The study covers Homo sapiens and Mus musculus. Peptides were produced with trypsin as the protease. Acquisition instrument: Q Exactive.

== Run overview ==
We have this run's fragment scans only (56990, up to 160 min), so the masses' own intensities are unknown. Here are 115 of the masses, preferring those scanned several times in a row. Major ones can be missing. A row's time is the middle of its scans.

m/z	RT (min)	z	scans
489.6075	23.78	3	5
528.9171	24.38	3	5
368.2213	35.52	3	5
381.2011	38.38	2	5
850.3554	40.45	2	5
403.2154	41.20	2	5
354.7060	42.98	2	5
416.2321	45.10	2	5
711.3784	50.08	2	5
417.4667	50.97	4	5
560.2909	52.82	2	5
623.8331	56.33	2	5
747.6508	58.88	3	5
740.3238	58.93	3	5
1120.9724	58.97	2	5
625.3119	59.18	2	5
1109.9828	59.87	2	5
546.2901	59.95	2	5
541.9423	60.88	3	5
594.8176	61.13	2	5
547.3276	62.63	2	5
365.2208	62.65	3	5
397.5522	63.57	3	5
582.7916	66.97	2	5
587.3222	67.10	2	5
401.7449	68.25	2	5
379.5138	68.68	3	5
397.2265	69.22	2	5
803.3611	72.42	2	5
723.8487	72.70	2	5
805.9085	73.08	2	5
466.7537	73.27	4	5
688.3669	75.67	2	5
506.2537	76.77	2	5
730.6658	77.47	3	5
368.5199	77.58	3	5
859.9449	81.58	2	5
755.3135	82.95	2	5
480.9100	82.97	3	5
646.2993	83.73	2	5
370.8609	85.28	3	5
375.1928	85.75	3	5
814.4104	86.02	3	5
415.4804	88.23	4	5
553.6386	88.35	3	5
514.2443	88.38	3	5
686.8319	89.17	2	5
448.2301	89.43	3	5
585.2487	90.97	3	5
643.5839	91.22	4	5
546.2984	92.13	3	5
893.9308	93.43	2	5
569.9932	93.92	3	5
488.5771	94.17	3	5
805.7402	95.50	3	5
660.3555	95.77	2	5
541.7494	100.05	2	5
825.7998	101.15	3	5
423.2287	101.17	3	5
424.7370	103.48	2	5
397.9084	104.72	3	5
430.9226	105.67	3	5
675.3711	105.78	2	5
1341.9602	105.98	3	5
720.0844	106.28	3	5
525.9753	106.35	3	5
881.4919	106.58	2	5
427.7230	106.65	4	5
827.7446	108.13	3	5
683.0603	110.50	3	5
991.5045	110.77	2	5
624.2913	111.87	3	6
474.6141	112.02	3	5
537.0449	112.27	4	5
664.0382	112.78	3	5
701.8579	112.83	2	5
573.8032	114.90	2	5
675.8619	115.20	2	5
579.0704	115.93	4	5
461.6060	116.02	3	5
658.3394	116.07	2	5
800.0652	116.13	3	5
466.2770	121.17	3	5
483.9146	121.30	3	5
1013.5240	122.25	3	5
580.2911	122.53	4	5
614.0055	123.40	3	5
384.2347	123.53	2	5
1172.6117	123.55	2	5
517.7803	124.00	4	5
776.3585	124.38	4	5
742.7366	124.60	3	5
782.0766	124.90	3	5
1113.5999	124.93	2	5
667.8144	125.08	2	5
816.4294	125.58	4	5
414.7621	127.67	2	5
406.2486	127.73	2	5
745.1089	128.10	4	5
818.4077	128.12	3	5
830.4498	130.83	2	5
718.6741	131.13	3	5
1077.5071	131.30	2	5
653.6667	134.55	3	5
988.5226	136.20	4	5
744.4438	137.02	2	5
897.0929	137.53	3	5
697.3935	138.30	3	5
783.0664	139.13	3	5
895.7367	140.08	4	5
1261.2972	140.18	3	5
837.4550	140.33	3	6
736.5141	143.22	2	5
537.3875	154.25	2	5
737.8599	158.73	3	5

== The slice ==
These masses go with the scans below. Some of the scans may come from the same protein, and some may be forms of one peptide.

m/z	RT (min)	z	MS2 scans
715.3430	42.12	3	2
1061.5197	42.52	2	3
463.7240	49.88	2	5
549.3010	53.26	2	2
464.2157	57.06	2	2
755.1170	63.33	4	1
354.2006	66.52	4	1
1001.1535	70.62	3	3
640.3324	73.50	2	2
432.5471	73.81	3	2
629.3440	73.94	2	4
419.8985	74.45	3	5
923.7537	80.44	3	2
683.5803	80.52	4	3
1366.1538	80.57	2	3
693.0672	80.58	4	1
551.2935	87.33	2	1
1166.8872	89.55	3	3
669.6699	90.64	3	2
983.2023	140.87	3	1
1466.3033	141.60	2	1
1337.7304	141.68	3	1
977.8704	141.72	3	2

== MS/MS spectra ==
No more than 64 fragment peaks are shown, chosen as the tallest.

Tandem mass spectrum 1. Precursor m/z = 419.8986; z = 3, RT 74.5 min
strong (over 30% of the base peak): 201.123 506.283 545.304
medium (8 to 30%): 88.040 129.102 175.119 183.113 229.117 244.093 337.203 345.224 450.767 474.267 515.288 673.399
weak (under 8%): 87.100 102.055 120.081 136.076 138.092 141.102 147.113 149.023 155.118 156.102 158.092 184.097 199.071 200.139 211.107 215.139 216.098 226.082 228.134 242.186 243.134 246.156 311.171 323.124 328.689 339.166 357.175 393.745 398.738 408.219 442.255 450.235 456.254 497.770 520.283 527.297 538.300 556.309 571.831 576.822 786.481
Sequences that fit: {"DLENLKAEVAR": 0.99}
Source protein: Clustered mitochondria protein homolog (CLUH, O75153)
Identified fragments: 88.040 is a1, 102.055 is E immonium, 158.092 is y1-NH3, 175.119 is y1, 200.139 is int(KA), 201.123 is a2, 211.107 is b2-H2O, 215.139 is int(LE-CO), 216.098 is int(EN-CO), 226.082 is int(EN-H2O), 228.134 is int(NL), 229.117 is b2, 242.186 is int(LK), 243.134 is int(LE), 244.093 is int(EN), 246.156 is y2, 328.689 is y6-NH3++, 337.203 is y6++, 339.166 is int(LEN-H2O), 345.224 is y3, 357.175 is int(LEN), 393.745 is y7++, 442.255 is y8-NH3++, 450.767 is y8++, 456.254 is y4-H2O, 474.267 is y4, 506.283 is y9-H2O++, 515.288 is y9++, 527.297 is y5-H2O, 545.304 is y5, 571.831 is y10++, 673.399 is y6, 786.481 is y7

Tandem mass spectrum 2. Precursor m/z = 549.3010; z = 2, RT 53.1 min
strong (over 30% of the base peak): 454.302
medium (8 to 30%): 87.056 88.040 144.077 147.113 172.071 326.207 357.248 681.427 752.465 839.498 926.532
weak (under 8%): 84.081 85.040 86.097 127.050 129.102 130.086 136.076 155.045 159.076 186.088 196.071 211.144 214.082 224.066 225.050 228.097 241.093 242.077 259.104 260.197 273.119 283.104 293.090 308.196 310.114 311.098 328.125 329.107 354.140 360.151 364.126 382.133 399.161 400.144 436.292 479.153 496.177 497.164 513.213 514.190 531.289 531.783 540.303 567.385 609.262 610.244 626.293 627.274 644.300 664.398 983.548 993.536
Sequences that fit: {"NGSSANIPPLK": 0.99}
Source protein: Clustered mitochondria protein homolog (CLUH, O75153)
Identified fragments: 84.081 is K-NH3 immonium, 86.097 is L/I immonium, 87.056 is a1, 129.102 is y1-H2O, 130.086 is y1-NH3, 144.077 is a2, 147.113 is y1, 155.045 is b2-NH3, 159.076 is int(SA), 172.071 is b2, 186.088 is int(AN), 211.144 is int(IP), 241.093 is b3-H2O, 242.077 is b3-NH3, 259.104 is b3, 260.197 is y2, 273.119 is int(SAN), 308.196 is int(IPP), 328.125 is b4-H2O, 329.107 is b4-NH3, 357.248 is y3, 360.151 is int(SSAN), 399.161 is b5-H2O, 400.144 is b5-NH3, 436.292 is y4-H2O, 454.302 is y4, 514.190 is b6-NH3, 567.385 is y5, 626.293 is b7-H2O, 627.274 is b7-NH3, 644.300 is b7, 664.398 is y6-NH3, 681.427 is y6, 752.465 is y7, 839.498 is y8, 926.532 is y9, 983.548 is y10

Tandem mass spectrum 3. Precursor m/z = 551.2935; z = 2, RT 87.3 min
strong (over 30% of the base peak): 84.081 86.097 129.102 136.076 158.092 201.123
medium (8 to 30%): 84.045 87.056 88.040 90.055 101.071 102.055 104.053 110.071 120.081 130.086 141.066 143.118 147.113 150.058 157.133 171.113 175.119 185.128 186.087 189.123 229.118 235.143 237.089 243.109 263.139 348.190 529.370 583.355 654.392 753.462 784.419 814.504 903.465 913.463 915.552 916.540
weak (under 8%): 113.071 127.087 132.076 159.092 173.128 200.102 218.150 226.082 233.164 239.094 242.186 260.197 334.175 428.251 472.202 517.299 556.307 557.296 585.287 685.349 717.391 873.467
Relative to scan 1, this peptide measures about 156.10 Da lighter. The peaks in common include that scan's b2. Moved by the same mass: scan 1's y2 to 90.055 (y1 here), y3 to 189.123 (y2 here), y6 to 517.299 (y5 here).
Sequences that fit: {"DLENLKAEVA": 0.80}
Source protein: Clustered mitochondria protein homolog (CLUH, O75153), if the peptide is right
Identified fragments: 84.045 is E-H2O immonium, 84.081 is K-NH3 immonium, 86.097 is L/I immonium, 87.056 is N immonium, 88.040 is a1, 90.055 is y1, 102.055 is E immonium, 171.113 is y2-H2O, 189.123 is y2, 201.123 is a2, 229.118 is b2, 348.190 is b6-H2O++, 428.251 is int(KAEV), 472.202 is b4, 517.299 is y5, 557.296 is a5, 585.287 is b5, 784.419 is b7, 873.467 is y8, 913.463 is b8

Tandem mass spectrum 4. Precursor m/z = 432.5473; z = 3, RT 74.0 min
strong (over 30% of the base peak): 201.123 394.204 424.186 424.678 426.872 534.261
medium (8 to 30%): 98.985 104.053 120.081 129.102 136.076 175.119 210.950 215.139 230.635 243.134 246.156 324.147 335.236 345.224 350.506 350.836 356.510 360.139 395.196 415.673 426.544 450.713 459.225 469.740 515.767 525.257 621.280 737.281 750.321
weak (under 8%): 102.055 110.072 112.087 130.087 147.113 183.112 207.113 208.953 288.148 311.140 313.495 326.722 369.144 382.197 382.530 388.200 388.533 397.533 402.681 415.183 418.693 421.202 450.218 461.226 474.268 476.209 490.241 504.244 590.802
Against scan 1, the neutral mass is about 37.95 Da heavier. Recurring here: that scan's y1, y2, y3 and y4. Moved by the same mass, divided by the ion's charge: scan 1's y9++ to 534.261, y10++ to 590.802.
Sequences that fit: {"DLENLKAEVAR with a calcium ion in place of two protons (+37.947 Da) (unlocalised)": 0.90}
Source protein: Clustered mitochondria protein homolog (CLUH, O75153)
Identified fragments: 102.055 is E immonium, 112.087 is R-NH3 immonium, 175.119 is y1, 201.123 is a2, 246.156 is y2, 345.224 is y3, 356.510 is y9+++, 394.204 is y10+++, 402.681 is b7-H2O++, 426.544 is parent-H2O+++, 426.872 is parent-NH3+++, 474.268 is y4, 476.209 is b8++, 525.257 is y9-H2O++, 534.261 is y9++, 590.802 is y10++

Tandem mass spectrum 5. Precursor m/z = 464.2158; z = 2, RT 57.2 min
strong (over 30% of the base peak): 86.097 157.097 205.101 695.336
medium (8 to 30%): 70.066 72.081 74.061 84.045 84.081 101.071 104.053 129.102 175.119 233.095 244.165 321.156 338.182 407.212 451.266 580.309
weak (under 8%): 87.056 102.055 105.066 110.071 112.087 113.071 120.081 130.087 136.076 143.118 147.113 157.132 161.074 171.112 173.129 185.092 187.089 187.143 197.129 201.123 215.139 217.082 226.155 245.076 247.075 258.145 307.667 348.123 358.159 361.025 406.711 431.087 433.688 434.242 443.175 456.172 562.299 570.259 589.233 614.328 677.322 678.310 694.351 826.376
Sequences that fit: {"TMN[Deamidated]EIYR": 0.99}
Source protein: Clustered mitochondria protein homolog (CLUH, O75153)
Identified fragments: 74.061 is a1, 84.045 is E-H2O immonium, 86.097 is L/I immonium, 102.055 is E immonium, 104.053 is M immonium, 112.087 is R-NH3 immonium, 136.076 is Y immonium, 175.119 is y1, 205.101 is a2, 217.082 is int(N[Deamidated]E-CO), 233.095 is b2, 245.076 is int(N[Deamidated]E), 247.075 is int(MN[Deamidated]), 321.156 is y2-NH3, 338.182 is y2, 348.123 is b3, 358.159 is int(N[Deamidated]EI), 434.242 is y3-NH3, 451.266 is y3, 562.299 is y4-H2O, 580.309 is y4, 677.322 is y5-H2O, 678.310 is y5-NH3, 695.336 is y5, 826.376 is y6

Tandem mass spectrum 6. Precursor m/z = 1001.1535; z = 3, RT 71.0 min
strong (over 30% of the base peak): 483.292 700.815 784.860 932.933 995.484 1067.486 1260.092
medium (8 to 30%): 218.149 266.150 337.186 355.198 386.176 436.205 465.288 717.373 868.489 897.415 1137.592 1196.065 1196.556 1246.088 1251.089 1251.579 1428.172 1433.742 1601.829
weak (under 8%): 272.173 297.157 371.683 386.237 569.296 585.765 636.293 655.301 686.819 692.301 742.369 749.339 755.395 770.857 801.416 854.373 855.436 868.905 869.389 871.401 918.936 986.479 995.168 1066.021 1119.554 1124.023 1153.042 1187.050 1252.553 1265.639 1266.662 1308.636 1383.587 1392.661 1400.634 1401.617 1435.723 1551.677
Sequences that fit: {"NRDRAEEPMATEPAPAGAPGDLGSQPPAAK": 0.99}
Source protein: Clustered mitochondria protein homolog (CLUH, O75153)
Identified fragments: 218.149 is y2, 266.150 is int(PAP), 297.157 is int(APAG), 337.186 is int(PAPA), 371.683 is b6++, 386.176 is b3, 386.237 is y4, 436.205 is b7++, 483.292 is y5, 569.296 is y12++, 585.765 is b10++, 636.293 is b11++, 692.301 is b12-NH3++, 700.815 is b12++, 717.373 is y16++, 742.369 is b6, 749.339 is b13++, 755.395 is y8, 784.860 is b14++, 801.416 is y18++, 854.373 is b7-NH3, 868.489 is y9, 868.905 is b16++, 871.401 is b7, 897.415 is b17++, 932.933 is b18++, 995.484 is parent-NH3+++, 1066.021 is y23++, 1067.486 is b21++, 1124.023 is b22++, 1137.592 is y12, 1187.050 is b24-H2O++, 1196.065 is b24++, 1251.089 is b25-H2O++, 1251.579 is b25-NH3++, 1260.092 is b25++, 1265.639 is y14, 1308.636 is y27++, 1383.587 is b12-NH3, 1392.661 is b28++, 1400.634 is b12, 1428.172 is b29++, 1433.742 is y16, 1551.677 is b14-NH3, 1601.829 is y18

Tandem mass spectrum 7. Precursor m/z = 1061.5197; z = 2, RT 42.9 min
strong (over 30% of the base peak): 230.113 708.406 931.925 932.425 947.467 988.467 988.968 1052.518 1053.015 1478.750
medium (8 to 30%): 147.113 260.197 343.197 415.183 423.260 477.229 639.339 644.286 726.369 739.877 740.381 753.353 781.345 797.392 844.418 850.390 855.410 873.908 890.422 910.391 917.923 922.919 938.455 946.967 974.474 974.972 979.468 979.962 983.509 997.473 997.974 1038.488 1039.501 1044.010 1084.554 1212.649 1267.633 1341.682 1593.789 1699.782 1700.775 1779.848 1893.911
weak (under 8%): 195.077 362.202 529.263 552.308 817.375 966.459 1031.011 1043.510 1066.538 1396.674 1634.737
Sequences that fit: {"TQLGEDHEKTKESSEYLK": 0.99}
Source protein: Clustered mitochondria protein homolog (CLUH, O75153)
Identified fragments: 147.113 is y1, 230.113 is b2, 260.197 is y2, 343.197 is b3, 415.183 is int(LGED), 423.260 is y3, 529.263 is b5, 552.308 is y4, 639.339 is y5, 644.286 is b6, 726.369 is y6, 739.877 is y12++, 740.381 is y12++ 13C, 753.353 is a7, 781.345 is b7, 797.392 is y13++, 850.390 is b15++, 855.410 is y7, 890.422 is y15++, 910.391 is b8, 922.919 is b16-H2O++, 931.925 is b16++, 932.425 is b16++ 13C, 938.455 is y16-NH3++, 946.967 is y16++, 947.467 is y16++ 13C, 979.468 is b17-H2O++, 979.962 is b17-NH3++, 983.509 is y8, 988.467 is b17++, 988.968 is b17++ 13C, 1038.488 is b9, 1052.518 is parent-H2O++, 1053.015 is parent-NH3++, 1066.538 is y9-H2O, 1084.554 is y9, 1212.649 is y10, 1267.633 is b11, 1341.682 is y11, 1396.674 is b12, 1478.750 is y12, 1593.789 is y13, 1699.782 is b15, 1700.775 is b15 13C, 1779.848 is y15

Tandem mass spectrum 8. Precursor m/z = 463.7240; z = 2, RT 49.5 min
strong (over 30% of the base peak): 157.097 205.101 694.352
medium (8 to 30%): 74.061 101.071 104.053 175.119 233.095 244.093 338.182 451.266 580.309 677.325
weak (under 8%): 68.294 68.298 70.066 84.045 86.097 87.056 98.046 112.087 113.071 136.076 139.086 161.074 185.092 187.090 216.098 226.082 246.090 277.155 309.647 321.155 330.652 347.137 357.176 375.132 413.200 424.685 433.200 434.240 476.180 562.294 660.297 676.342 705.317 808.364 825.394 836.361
Against scan 5, the neutral mass is about 0.98 Da lighter. The peaks in common include scan 5's b2, y1, y2, y3 and y4. Shifted by that mass: that scan's b3 to 347.137, y5 to 694.352, y6 to 825.394.
Sequences that fit: {"TMNEIYR": 0.99}
Source protein: Clustered mitochondria protein homolog (CLUH, O75153)
Identified fragments: 74.061 is a1, 84.045 is E-H2O immonium, 86.097 is L/I immonium, 87.056 is N immonium, 104.053 is M immonium, 112.087 is R-NH3 immonium, 136.076 is Y immonium, 175.119 is y1, 205.101 is a2, 216.098 is int(NE-CO), 226.082 is int(NE-H2O), 233.095 is b2, 244.093 is int(NE), 246.090 is int(MN), 277.155 is int(IY), 321.155 is y2-NH3, 338.182 is y2, 347.137 is b3, 357.176 is int(NEI), 375.132 is int(MNE), 413.200 is y6++, 434.240 is y3-NH3, 451.266 is y3, 476.180 is b4, 562.294 is y4-H2O, 580.309 is y4, 676.342 is y5-H2O, 677.325 is y5-NH3, 694.352 is y5, 808.364 is y6-NH3, 825.394 is y6

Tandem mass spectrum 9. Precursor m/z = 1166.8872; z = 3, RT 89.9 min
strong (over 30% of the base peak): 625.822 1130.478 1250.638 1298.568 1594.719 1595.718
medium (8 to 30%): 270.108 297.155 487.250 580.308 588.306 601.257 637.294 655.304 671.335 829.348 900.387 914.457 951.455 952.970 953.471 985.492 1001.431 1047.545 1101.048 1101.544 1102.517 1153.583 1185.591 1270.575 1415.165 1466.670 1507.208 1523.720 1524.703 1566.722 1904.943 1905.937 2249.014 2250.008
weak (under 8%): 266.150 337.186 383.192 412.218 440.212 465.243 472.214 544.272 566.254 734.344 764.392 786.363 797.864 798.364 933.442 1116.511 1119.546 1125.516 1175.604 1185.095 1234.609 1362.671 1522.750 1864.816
Sequences that fit: {"DRAEEPMATEPAPAGAPGDLGSQPPAAKDPSPSVQG": 0.90}
Source protein: Clustered mitochondria protein homolog (CLUH, O75153)
Identified fragments: 266.150 is int(PAP), 270.108 is int(PGD), 297.155 is int(APAG), 337.186 is int(PAPA), 383.192 is int(PGDL), 412.218 is int(AKDP), 440.212 is int(PGDLG), 465.243 is int(PAPAGA), 472.214 is b4, 487.250 is y5, 580.308 is int(PPAAKD), 601.257 is b5, 625.822 is y13++, 671.335 is y7, 786.363 is y8, 797.864 is b16++, 798.364 is b16++ 13C, 829.348 is b7, 900.387 is b8, 914.457 is y9, 952.970 is y20++, 953.471 is y20++ 13C, 985.492 is y10, 1001.431 is b9, 1101.048 is y24++, 1101.544 is y24++ 13C, 1130.478 is b10, 1153.583 is y12, 1185.095 is y26++, 1185.591 is y26++ 13C, 1250.638 is y13, 1270.575 is a12, 1298.568 is b12, 1466.670 is b14, 1522.750 is y16, 1566.722 is a16, 1594.719 is b16, 1595.718 is b16 13C, 1904.943 is y20, 1905.937 is y20 13C, 2249.014 is b23, 2250.008 is b23 13C

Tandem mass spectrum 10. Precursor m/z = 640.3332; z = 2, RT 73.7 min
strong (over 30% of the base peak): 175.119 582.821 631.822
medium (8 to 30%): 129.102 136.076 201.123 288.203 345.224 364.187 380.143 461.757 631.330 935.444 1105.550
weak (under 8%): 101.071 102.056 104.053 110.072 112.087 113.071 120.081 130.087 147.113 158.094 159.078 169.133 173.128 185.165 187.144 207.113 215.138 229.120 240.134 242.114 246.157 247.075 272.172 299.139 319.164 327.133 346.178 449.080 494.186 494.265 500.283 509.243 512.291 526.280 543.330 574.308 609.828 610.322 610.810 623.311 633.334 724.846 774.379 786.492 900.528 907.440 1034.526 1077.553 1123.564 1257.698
Compared with scan 1, this peptide measures about 21.98 Da heavier. Shared peaks include that scan's b2, y1, y2, y3 and y7. Moved by the same mass, divided by the ion's charge: scan 1's y9++ to 526.280, y10++ to 582.821.
Sequences that fit: {"DLENLKAEVAR, carrying a sodium ion in place of a proton (+21.982 Da) at an undetermined site": 0.90}
Source protein: Clustered mitochondria protein homolog (CLUH, O75153)
Identified fragments: 102.056 is E immonium, 112.087 is R-NH3 immonium, 158.094 is y1-NH3, 175.119 is y1, 201.123 is a2, 229.120 is b2, 246.157 is y2, 345.224 is y3, 380.143 is b3, 494.186 is b4, 509.243 is b9-NH3++, 526.280 is y9++, 574.308 is y10-NH3++, 582.821 is y10++, 631.330 is parent-H2O++, 631.822 is parent-NH3++, 786.492 is y7, 900.528 is y8, 935.444 is b8, 1034.526 is b9, 1077.553 is a10, 1105.550 is b10

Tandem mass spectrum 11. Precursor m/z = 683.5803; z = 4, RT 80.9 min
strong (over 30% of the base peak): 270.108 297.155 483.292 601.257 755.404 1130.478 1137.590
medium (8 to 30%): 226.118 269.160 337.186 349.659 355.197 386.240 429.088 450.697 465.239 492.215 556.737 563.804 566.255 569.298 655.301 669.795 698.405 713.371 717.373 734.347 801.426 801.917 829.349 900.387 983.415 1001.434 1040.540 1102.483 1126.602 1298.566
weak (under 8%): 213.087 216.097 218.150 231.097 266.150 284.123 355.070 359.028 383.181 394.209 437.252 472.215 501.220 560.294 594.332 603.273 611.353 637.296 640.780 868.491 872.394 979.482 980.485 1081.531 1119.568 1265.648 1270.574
Compared with scan 6, this peptide measures about 270.15 Da lighter. Recurring here: scan 6's y4, y5, y8, y9, y12, y12++, y14 and y16++. Shifted by that mass, divided by the ion's charge: scan 6's b6 to 472.215 (b4 here), b7 to 601.257 (b5 here), b10++ to 450.697 (b8++ here), b11++ to 501.220 (b9++ here), b12 to 1130.478 (b10 here).
Sequences that fit: {"DRAEEPMATEPAPAGAPGDLGSQPPAAK": 0.99}
Source protein: Clustered mitochondria protein homolog (CLUH, O75153)
Identified fragments: 213.087 is int(TE-H2O), 216.097 is int(SQ), 218.150 is y2, 226.118 is int(QP), 231.097 is int(TE), 266.150 is int(PAP), 270.108 is int(PGD), 297.155 is int(APAG), 337.186 is int(PAPA), 349.659 is b6++, 386.240 is y4, 394.209 is int(QPPA), 450.697 is b8++, 472.215 is b4, 483.292 is y5, 492.215 is b9-H2O++, 501.220 is b9++, 556.737 is b10-H2O++, 560.294 is y12-H2O++, 569.298 is y12++, 601.257 is b5, 611.353 is y6, 640.780 is b12-H2O++, 717.373 is y16++, 755.404 is y8, 829.349 is b7, 868.491 is y9, 872.394 is a8, 900.387 is b8, 1001.434 is b9, 1040.540 is y11, 1102.483 is a10, 1130.478 is b10, 1137.590 is y12, 1265.648 is y14, 1270.574 is a12, 1298.566 is b12

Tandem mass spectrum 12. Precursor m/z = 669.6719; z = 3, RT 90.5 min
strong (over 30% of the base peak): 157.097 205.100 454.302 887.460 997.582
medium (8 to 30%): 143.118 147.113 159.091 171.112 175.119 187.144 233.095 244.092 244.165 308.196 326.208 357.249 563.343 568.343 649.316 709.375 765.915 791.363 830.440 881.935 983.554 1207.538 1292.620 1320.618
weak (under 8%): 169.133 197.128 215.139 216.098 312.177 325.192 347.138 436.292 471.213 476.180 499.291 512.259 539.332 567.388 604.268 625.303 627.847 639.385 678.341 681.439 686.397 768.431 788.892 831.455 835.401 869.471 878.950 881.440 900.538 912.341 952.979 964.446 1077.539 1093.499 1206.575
Sequences that fit: {"TMNEIYRN[Deamidated]GSSANIPPLK at M+1": 0.90}
Source protein: Clustered mitochondria protein homolog (CLUH, O75153)
Identified fragments: 147.113 is y1, 205.100 is a2, 216.098 is int(NE-CO), 233.095 is b2, 244.092 is int(NE), 308.196 is int(IPP), 347.138 is b3, 357.249 is y3, 436.292 is y4-H2O, 454.302 is y4, 476.180 is b4, 567.388 is y5, 627.847 is y12++, 709.375 is y13++, 765.915 is y14++, 830.440 is y15++, 878.950 is y16-NH3++, 887.460 is y16++, 952.979 is y17++, 983.554 is y10

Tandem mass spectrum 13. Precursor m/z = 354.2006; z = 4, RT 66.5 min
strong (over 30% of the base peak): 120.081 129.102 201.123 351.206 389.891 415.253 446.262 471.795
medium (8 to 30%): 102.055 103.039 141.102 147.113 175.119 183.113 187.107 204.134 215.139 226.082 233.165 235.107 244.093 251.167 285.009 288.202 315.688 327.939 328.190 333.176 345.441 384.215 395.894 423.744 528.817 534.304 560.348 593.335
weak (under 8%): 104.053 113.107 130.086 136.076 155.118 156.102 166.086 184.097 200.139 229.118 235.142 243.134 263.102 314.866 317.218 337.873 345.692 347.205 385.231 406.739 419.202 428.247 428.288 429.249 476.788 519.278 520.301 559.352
Relative to scan 1, this peptide measures about 156.10 Da heavier. Shared peaks include that scan's b2 and y1. Moved by the same mass, divided by the ion's charge: that scan's y6++ to 415.253 (y7++ here), y7++ to 471.795 (y8++ here), y8++ to 528.817 (y9++ here), y9++ to 593.335 (y10++ here).
Sequences that fit: {"DLENLKAEVARR": 0.99}
Source protein: Clustered mitochondria protein homolog (CLUH, O75153)
Identified fragments: 102.055 is E immonium, 175.119 is y1, 201.123 is a2, 229.118 is b2, 251.167 is y4++, 314.866 is y8+++, 315.688 is y5++, 351.206 is y6++, 385.231 is y3-NH3, 395.894 is y10+++, 406.739 is y7-NH3++, 415.253 is y7++, 428.247 is int(KAEV), 471.795 is y8++, 520.301 is y9-NH3++, 528.817 is y9++, 593.335 is y10++

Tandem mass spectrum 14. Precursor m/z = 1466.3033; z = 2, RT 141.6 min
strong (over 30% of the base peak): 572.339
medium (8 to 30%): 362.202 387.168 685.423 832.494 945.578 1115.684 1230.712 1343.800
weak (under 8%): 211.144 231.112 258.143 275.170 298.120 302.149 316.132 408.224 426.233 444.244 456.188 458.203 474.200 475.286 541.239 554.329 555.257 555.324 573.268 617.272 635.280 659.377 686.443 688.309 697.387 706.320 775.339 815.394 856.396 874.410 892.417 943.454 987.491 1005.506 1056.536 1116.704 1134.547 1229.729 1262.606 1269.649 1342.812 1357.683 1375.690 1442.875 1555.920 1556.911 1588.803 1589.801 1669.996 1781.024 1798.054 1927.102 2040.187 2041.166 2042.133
Sequences that fit: {"FTAPSMASVLEQLNVIN[Deamidated]GILFIPLSQK": 0.98}
Source protein: Clustered mitochondria protein homolog (CLUH, O75153)
Identified fragments: 211.144 is int(IP), 231.112 is b2-H2O, 258.143 is y2-NH3, 275.170 is y2, 298.120 is int(PSM-H2O), 302.149 is b3-H2O, 316.132 is int(PSM), 362.202 is y3, 387.168 is int(APSM), 426.233 is int(PLSQ), 474.200 is int(PSMAS), 475.286 is y4, 554.329 is y5-H2O, 555.324 is y5-NH3, 572.339 is y5, 573.268 is int(PSMASV), 617.272 is b6-H2O, 635.280 is b6, 685.423 is y6, 688.309 is b7-H2O, 706.320 is b7, 775.339 is b8-H2O, 832.494 is y7, 874.410 is b9-H2O, 892.417 is b9, 945.578 is y8, 987.491 is b10-H2O, 1005.506 is b10, 1115.684 is y10, 1134.547 is b11, 1230.712 is y11, 1262.606 is b12, 1343.800 is y12, 1357.683 is b13-H2O, 1375.690 is b13, 1442.875 is y13, 1556.911 is y14, 1588.803 is b15, 1589.801 is b15 13C, 1669.996 is y15, 1781.024 is y16-NH3, 1798.054 is y16, 1927.102 is y17, 2040.187 is y18

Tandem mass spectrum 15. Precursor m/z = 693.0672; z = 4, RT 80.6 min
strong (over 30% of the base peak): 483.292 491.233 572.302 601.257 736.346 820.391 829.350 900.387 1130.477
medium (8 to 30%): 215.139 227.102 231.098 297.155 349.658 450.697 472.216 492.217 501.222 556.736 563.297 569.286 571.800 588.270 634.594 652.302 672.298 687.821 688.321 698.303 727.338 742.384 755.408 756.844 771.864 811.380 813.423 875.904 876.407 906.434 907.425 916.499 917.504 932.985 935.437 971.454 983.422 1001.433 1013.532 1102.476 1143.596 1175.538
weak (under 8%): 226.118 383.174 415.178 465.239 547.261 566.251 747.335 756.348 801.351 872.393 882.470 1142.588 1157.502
Relative to scan 11, this peptide measures about 37.95 Da heavier. Shared peaks include that scan's b7, b8, b8++, b9, b9++, b10, y5 and y8. Moved by the same mass, divided by the ion's charge: that scan's y12 to 1175.538, y12++ to 588.270, y16++ to 736.346.
Sequences that fit: {"DRAEEPMATEPAPAGAPGDLGSQPPAAK plus a calcium ion in place of two protons (+37.947 Da), site not determined": 0.90}
Source protein: Clustered mitochondria protein homolog (CLUH, O75153)
Identified fragments: 226.118 is int(QP), 227.102 is int(EP), 231.098 is int(TE), 297.155 is int(APAG), 349.658 is b6++, 415.178 is b7++, 450.697 is b8++, 472.216 is b4, 483.292 is y5, 492.217 is b9-H2O++, 501.222 is b9++, 556.736 is b10-H2O++, 588.270 is y12++, 601.257 is b5, 652.302 is y14++, 687.821 is y15++, 688.321 is y15++ 13C, 698.303 is b6, 727.338 is y16-H2O++, 736.346 is y16++, 755.408 is y8, 771.864 is y17++, 801.351 is a7, 811.380 is y18-H2O++, 820.391 is y18++, 829.350 is b7, 872.393 is a8, 875.904 is y19-H2O++, 876.407 is y19-NH3++, 900.387 is b8, 935.437 is y20++, 983.422 is b9-H2O, 1001.433 is b9, 1102.476 is a10, 1130.477 is b10, 1175.538 is y12

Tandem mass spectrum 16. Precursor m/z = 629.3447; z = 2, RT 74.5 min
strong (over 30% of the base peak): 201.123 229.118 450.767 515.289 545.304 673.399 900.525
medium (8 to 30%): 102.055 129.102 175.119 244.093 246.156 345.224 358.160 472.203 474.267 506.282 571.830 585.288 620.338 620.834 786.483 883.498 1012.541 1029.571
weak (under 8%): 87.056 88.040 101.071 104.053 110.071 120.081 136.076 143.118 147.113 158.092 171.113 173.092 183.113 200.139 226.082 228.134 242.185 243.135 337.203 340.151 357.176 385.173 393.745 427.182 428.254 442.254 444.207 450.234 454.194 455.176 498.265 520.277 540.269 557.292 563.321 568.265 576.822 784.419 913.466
The same neutral mass as scan 1, in a different charge state and at about the same time. Shared peaks include scan 1's y5, y6, y6++, y7, y7++, y8++, y9++ and y10++.
Sequences that fit: {"DLENLKAEVAR": 0.99}
Source protein: Clustered mitochondria protein homolog (CLUH, O75153)
Identified fragments: 87.056 is N immonium, 88.040 is a1, 102.055 is E immonium, 143.118 is int(VA-CO), 158.092 is y1-NH3, 171.113 is int(VA), 175.119 is y1, 200.139 is int(KA), 201.123 is a2, 226.082 is int(EN-H2O), 228.134 is int(NL), 229.118 is b2, 242.185 is int(LK), 243.135 is int(LE), 244.093 is int(EN), 246.156 is y2, 337.203 is y6++, 340.151 is b3-H2O, 345.224 is y3, 357.176 is int(LEN), 358.160 is b3, 393.745 is y7++, 442.254 is y8-NH3++, 444.207 is a4, 450.767 is y8++, 454.194 is b4-H2O, 455.176 is b4-NH3, 472.203 is b4, 474.267 is y4, 506.282 is y9-H2O++, 515.289 is y9++, 545.304 is y5, 557.292 is a5, 563.321 is y10-NH3++, 568.265 is b5-NH3, 571.830 is y10++, 585.288 is b5, 620.338 is parent-H2O++, 620.834 is parent-NH3++, 673.399 is y6, 784.419 is b7, 786.483 is y7, 883.498 is y8-NH3, 900.525 is y8, 913.466 is b8, 1029.571 is y9

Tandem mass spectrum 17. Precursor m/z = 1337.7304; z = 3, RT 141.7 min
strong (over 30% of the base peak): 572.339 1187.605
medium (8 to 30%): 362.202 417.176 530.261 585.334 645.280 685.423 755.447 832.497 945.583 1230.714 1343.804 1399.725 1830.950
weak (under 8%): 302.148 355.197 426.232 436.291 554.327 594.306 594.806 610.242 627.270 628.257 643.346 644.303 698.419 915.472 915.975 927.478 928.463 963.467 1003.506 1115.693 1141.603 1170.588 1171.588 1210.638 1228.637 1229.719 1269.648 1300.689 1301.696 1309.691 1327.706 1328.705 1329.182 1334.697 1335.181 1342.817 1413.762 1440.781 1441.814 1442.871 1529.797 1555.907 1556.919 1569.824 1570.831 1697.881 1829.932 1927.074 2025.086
Sequences that fit: {"NGSSANIPPLKFTAPSMASVLEQLNVIN[Deamidated]GILFIPLSQK at M+1": 0.75, "NGSSAN[Deamidated]IPPLKFTAPSMASVLEQLNVINGILFIPLSQK at M+1": 0.10}
Source protein: Clustered mitochondria protein homolog (CLUH, O75153)
Identified fragments for the leading candidate: 362.202 is y3, 417.176 is b5, 436.291 is int(PPLK), 554.327 is y5-H2O, 572.339 is y5, 627.270 is b7-NH3, 644.303 is b7, 685.423 is y6, 832.497 is y7, 927.478 is b19-H2O++, 945.583 is y8, 1115.693 is y10, 1230.714 is y11, 1309.691 is b13-H2O, 1327.706 is b13, 1328.705 is b13 13C, 1343.804 is y12, 1442.871 is y13, 1556.919 is y14, 1927.074 is y17

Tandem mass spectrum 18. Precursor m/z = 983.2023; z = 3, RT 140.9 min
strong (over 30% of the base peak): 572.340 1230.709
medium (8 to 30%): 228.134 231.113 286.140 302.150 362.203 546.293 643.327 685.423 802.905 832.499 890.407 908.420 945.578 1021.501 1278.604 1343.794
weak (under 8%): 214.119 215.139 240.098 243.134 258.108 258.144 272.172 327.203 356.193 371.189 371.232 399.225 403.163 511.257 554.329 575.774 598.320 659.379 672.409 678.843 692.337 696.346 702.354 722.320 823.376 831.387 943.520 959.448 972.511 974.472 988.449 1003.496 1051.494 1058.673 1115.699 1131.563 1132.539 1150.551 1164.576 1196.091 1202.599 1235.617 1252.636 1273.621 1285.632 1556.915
Against scan 14, this peptide measures about 15.99 Da heavier. The peaks in common include scan 14's y5, y6, y7, y8, y10, y11, y12 and y14. Shifted by that mass: that scan's b7 to 722.320, b9 to 908.420, b10 to 1021.501, b11 to 1150.551, b12 to 1278.604.
Sequences that fit: {"FTAPSM[Oxidation]ASVLEQLNVIN[Deamidated]GILFIPLSQK": 0.98}
Source protein: Clustered mitochondria protein homolog (CLUH, O75153)
Identified fragments: 214.119 is int(NV), 215.139 is int(LE-CO), 228.134 is int(LN), 231.113 is b2-H2O, 240.098 is int(EQ-H2O), 243.134 is int(LE), 258.108 is int(EQ), 258.144 is y2-NH3, 286.140 is int(IN[Deamidated]G), 302.150 is b3-H2O, 327.203 is int(LNV), 356.193 is int(QLN), 362.203 is y3, 371.232 is int(ASVL), 399.225 is int(IN[Deamidated]GI), 403.163 is int(APSM[Oxidation]), 554.329 is y5-H2O, 572.340 is y5, 672.409 is y12++, 685.423 is y6, 722.320 is b7, 832.499 is y7, 890.407 is b9-H2O, 908.420 is b9, 945.578 is y8, 1003.496 is b10-H2O, 1021.501 is b10, 1058.673 is y9, 1115.699 is y10, 1132.539 is b11-H2O, 1150.551 is b11, 1230.709 is y11, 1278.604 is b12, 1343.794 is y12, 1556.915 is y14

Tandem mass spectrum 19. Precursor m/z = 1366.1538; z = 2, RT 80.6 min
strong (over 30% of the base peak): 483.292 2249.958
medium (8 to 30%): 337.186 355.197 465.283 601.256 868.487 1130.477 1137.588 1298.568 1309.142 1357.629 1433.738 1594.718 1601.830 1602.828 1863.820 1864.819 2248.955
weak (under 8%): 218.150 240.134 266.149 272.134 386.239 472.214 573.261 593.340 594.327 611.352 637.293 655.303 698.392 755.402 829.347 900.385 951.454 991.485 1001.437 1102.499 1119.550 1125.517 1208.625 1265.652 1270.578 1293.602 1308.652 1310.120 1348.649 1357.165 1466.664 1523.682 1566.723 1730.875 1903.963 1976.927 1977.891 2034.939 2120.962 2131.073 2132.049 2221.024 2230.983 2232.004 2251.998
The same neutral mass as scan 11, at another charge and at about the same time. Shared peaks include scan 11's y2, y4, y5, y6, y8, y9, y12 and y14.
Sequences that fit: {"DRAEEPMATEPAPAGAPGDLGSQPPAAK": 0.99}
Source protein: Clustered mitochondria protein homolog (CLUH, O75153)
Identified fragments: 218.150 is y2, 240.134 is int(APA), 266.149 is int(PAP), 272.134 is b2, 337.186 is int(PAPA), 386.239 is y4, 472.214 is b4, 483.292 is y5, 573.261 is a5, 594.327 is y6-NH3, 601.256 is b5, 611.352 is y6, 698.392 is y7, 755.402 is y8, 829.347 is b7, 868.487 is y9, 900.385 is b8, 1001.437 is b9, 1130.477 is b10, 1137.588 is y12, 1208.625 is y13, 1265.652 is y14, 1270.578 is a12, 1298.568 is b12, 1308.652 is y27++, 1309.142 is y27++ 13C, 1357.165 is parent-H2O++, 1357.629 is parent-NH3++, 1433.738 is y16, 1466.664 is b14, 1523.682 is b15, 1566.723 is a16, 1594.718 is b16, 1601.830 is y18, 1602.828 is y18 13C, 1730.875 is y19, 1863.820 is b19, 1864.819 is b19 13C, 2120.962 is b22, 2131.073 is y23, 2230.983 is b23-H2O, 2232.004 is b23-NH3

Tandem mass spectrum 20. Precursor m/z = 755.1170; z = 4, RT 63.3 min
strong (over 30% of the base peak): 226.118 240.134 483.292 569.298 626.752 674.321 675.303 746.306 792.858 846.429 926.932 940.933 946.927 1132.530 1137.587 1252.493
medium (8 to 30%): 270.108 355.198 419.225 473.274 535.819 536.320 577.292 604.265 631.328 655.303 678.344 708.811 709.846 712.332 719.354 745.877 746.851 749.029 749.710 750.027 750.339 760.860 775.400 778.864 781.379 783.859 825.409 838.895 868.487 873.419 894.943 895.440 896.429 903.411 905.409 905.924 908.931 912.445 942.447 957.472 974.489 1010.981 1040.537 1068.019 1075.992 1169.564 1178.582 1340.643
Compared with scan 6, the neutral mass is about 16.00 Da heavier. Shared peaks include scan 6's y5, y9, y12 and y12++. Shifted by that mass, divided by the ion's charge: scan 6's b12++ to 708.811, b14++ to 792.858, b17++ to 905.409, b18++ to 940.933.
Sequences that fit: {"NRDRAEEPM[Oxidation]ATEPAPAGAPGDLGSQPPAAK": 0.60}
Source protein: Clustered mitochondria protein homolog (CLUH, O75153), if the peptide is right
Identified fragments: 226.118 is int(PAG), 240.134 is int(APA), 270.108 is int(PGD), 483.292 is y5, 569.298 is y12++, 708.811 is b12++, 783.859 is b14-H2O++, 792.858 is b14++, 868.487 is y9, 905.409 is b17++, 940.933 is b18++, 1040.537 is y11, 1137.587 is y12

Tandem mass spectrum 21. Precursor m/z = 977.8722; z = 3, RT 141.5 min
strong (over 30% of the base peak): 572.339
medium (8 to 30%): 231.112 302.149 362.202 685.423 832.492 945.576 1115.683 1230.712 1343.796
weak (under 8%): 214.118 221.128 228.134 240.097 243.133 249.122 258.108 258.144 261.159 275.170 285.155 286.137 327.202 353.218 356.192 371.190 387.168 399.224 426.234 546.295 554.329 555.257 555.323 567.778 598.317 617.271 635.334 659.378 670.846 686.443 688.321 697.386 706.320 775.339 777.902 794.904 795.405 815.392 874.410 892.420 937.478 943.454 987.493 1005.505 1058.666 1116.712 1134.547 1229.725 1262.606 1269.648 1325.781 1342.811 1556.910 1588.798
Same neutral mass as scan 14, in a different charge state and at about the same time. The peaks in common include that scan's y5, y6, y7, y8, y10, y11, y12 and y14.
Sequences that fit: {"FTAPSMASVLEQLNVIN[Deamidated]GILFIPLSQK": 0.90, "FTAPSMASVLEQLNVINGILFIPLSQK at M+1": 0.05}
Either deamidation, or the instrument picked a heavier isotope.
Source protein: Clustered mitochondria protein homolog (CLUH, O75153)
Identified fragments for the leading candidate: 214.118 is int(NV), 221.128 is a2, 228.134 is int(LN), 231.112 is b2-H2O, 240.097 is int(EQ-H2O), 243.133 is int(LE), 249.122 is b2, 258.108 is int(EQ), 258.144 is y2-NH3, 261.159 is int(LF), 275.170 is y2, 286.137 is int(IN[Deamidated]G), 302.149 is b3-H2O, 327.202 is int(LNV), 356.192 is int(QLN), 362.202 is y3, 371.190 is int(LEQ), 387.168 is int(APSM), 399.224 is int(IN[Deamidated]GI), 426.234 is int(PLSQ), 554.329 is y5-H2O, 572.339 is y5, 617.271 is b6-H2O, 685.423 is y6, 706.320 is b7, 775.339 is b8-H2O, 832.492 is y7, 874.410 is b9-H2O, 892.420 is b9, 945.576 is y8, 987.493 is b10-H2O, 1005.505 is b10, 1058.666 is y9, 1115.683 is y10, 1134.547 is b11, 1230.712 is y11, 1262.606 is b12, 1325.781 is y12-H2O, 1343.796 is y12, 1556.910 is y14, 1588.798 is b15

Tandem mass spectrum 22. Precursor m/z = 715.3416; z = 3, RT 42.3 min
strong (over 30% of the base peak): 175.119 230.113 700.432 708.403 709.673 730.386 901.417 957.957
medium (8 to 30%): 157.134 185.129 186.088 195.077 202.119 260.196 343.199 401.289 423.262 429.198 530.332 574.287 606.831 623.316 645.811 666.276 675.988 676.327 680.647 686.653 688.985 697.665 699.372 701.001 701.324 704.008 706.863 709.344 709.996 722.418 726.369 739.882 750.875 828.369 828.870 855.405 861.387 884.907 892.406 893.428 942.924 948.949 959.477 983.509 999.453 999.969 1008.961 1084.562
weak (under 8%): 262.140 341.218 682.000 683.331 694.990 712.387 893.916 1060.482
Compared with scan 7, this peptide measures about 21.98 Da heavier. The peaks in common include that scan's b3, y2, y3, y6, y7, y8, y9 and y12++. Moved by the same mass, divided by the ion's charge: scan 7's b6 to 666.276, b9 to 1060.482, b15++ to 861.387, b16++ to 942.924, b17++ to 999.453.
Sequences that fit: {"TQLGEDHEKTKESSEYLK, carrying a sodium ion in place of a proton (+21.982 Da) at an undetermined site": 0.90}
Source protein: Clustered mitochondria protein homolog (CLUH, O75153)
Identified fragments: 202.119 is a2, 230.113 is b2, 260.196 is y2, 343.199 is b3, 423.262 is y3, 606.831 is y10++, 666.276 is b6, 701.324 is b12-NH3++, 709.344 is parent-H2O+++, 709.673 is parent-NH3+++, 726.369 is y6, 739.882 is y12++, 855.405 is y7, 861.387 is b15++, 892.406 is y15-H2O++, 901.417 is y15++, 942.924 is b16++, 948.949 is y16-H2O++, 957.957 is y16++, 983.509 is y8, 999.453 is b17++, 1060.482 is b9, 1084.562 is y9

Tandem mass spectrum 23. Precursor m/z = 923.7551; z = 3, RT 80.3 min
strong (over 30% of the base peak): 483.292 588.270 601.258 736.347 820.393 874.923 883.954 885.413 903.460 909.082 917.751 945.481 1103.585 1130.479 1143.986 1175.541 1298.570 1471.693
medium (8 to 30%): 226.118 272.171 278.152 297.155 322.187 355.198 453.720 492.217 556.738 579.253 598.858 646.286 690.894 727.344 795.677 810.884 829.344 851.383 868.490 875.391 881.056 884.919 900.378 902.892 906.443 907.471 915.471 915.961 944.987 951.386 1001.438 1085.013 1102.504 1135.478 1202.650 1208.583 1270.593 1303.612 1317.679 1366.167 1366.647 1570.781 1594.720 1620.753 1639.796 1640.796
Sequences that fit: {"DRAEEPMATEPAPAGAPGDLGSQPPAAK with a calcium ion in place of two protons (+37.947 Da); the site is not settled": 0.40}
Source protein: Clustered mitochondria protein homolog (CLUH, O75153), if the peptide is right
Identified fragments: 226.118 is int(QP), 297.155 is int(APAG), 483.292 is y5, 492.217 is b9-H2O++, 556.738 is b10-H2O++, 588.270 is y12++, 601.258 is b5, 727.344 is y16-H2O++, 736.347 is y16++, 820.393 is y18++, 829.344 is b7, 868.490 is y9, 884.919 is y19++, 885.413 is y27+++, 900.378 is b8, 917.751 is parent-H2O+++, 951.386 is b19++, 1001.438 is b9, 1085.013 is y23++, 1130.479 is b10, 1135.478 is b23-NH3++, 1143.986 is b23++, 1175.541 is y12, 1298.570 is b12, 1303.612 is y14, 1471.693 is y16, 1594.720 is b16, 1639.796 is y18, 1640.796 is y18 13C

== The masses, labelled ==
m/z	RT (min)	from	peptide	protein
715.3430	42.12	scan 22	TQLGEDHEKTKESSEYLK, carrying a sodium ion in place of a proton (+21.982 Da) at an undetermined site	CLUH
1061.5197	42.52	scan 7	TQLGEDHEKTKESSEYLK	CLUH
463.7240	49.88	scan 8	TMNEIYR	CLUH
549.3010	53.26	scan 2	NGSSANIPPLK	CLUH
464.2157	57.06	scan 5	TMN[Deamidated]EIYR	CLUH
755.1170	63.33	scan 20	NRDRAEEPM[Oxidation]ATEPAPAGAPGDLGSQPPAAK (uncertain)	CLUH, if the peptide is right
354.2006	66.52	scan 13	DLENLKAEVARR	CLUH
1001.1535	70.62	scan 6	NRDRAEEPMATEPAPAGAPGDLGSQPPAAK	CLUH
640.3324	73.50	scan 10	DLENLKAEVAR with a sodium ion in place of a proton (+21.982 Da); the site is not settled	CLUH
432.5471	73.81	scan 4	DLENLKAEVAR plus a calcium ion in place of two protons (+37.947 Da), site not determined	CLUH
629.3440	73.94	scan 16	DLENLKAEVAR	CLUH
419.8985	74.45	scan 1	DLENLKAEVAR	CLUH
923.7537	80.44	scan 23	DRAEEPMATEPAPAGAPGDLGSQPPAAK and a calcium ion in place of two protons (+37.947 Da), position not fixed by the fragments (only a guess)	CLUH, if the peptide is right
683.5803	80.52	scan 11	DRAEEPMATEPAPAGAPGDLGSQPPAAK	CLUH
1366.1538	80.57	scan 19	DRAEEPMATEPAPAGAPGDLGSQPPAAK	CLUH
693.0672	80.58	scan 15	DRAEEPMATEPAPAGAPGDLGSQPPAAK with a calcium ion in place of two protons (+37.947 Da) (unlocalised)	CLUH
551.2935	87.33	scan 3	DLENLKAEVA (uncertain)	CLUH, if the peptide is right
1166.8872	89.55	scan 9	DRAEEPMATEPAPAGAPGDLGSQPPAAKDPSPSVQG	CLUH
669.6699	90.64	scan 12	TMNEIYRN[Deamidated]GSSANIPPLK at M+1	CLUH
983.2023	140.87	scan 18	FTAPSM[Oxidation]ASVLEQLNVIN[Deamidated]GILFIPLSQK	CLUH
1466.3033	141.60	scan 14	FTAPSMASVLEQLNVIN[Deamidated]GILFIPLSQK	CLUH
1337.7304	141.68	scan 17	NGSSANIPPLKFTAPSMASVLEQLNVIN[Deamidated]GILFIPLSQK at M+1 (uncertain)	CLUH
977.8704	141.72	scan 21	FTAPSMASVLEQLNVIN[Deamidated]GILFIPLSQK	CLUH

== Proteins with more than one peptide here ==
- Scans 1, 2, 4, 5, 6, 7, 8, 9, 10, 11, 12, 13, 14, 15, 16, 17, 18, 19, 21 and 22: 11 peptides of Clustered mitochondria protein homolog (CLUH, O75153). These scans cover residues 1178-1195, 1207-1263 and 1272-1309 of its 1309 residues. Scans 3, 20 and 23 may belong here too.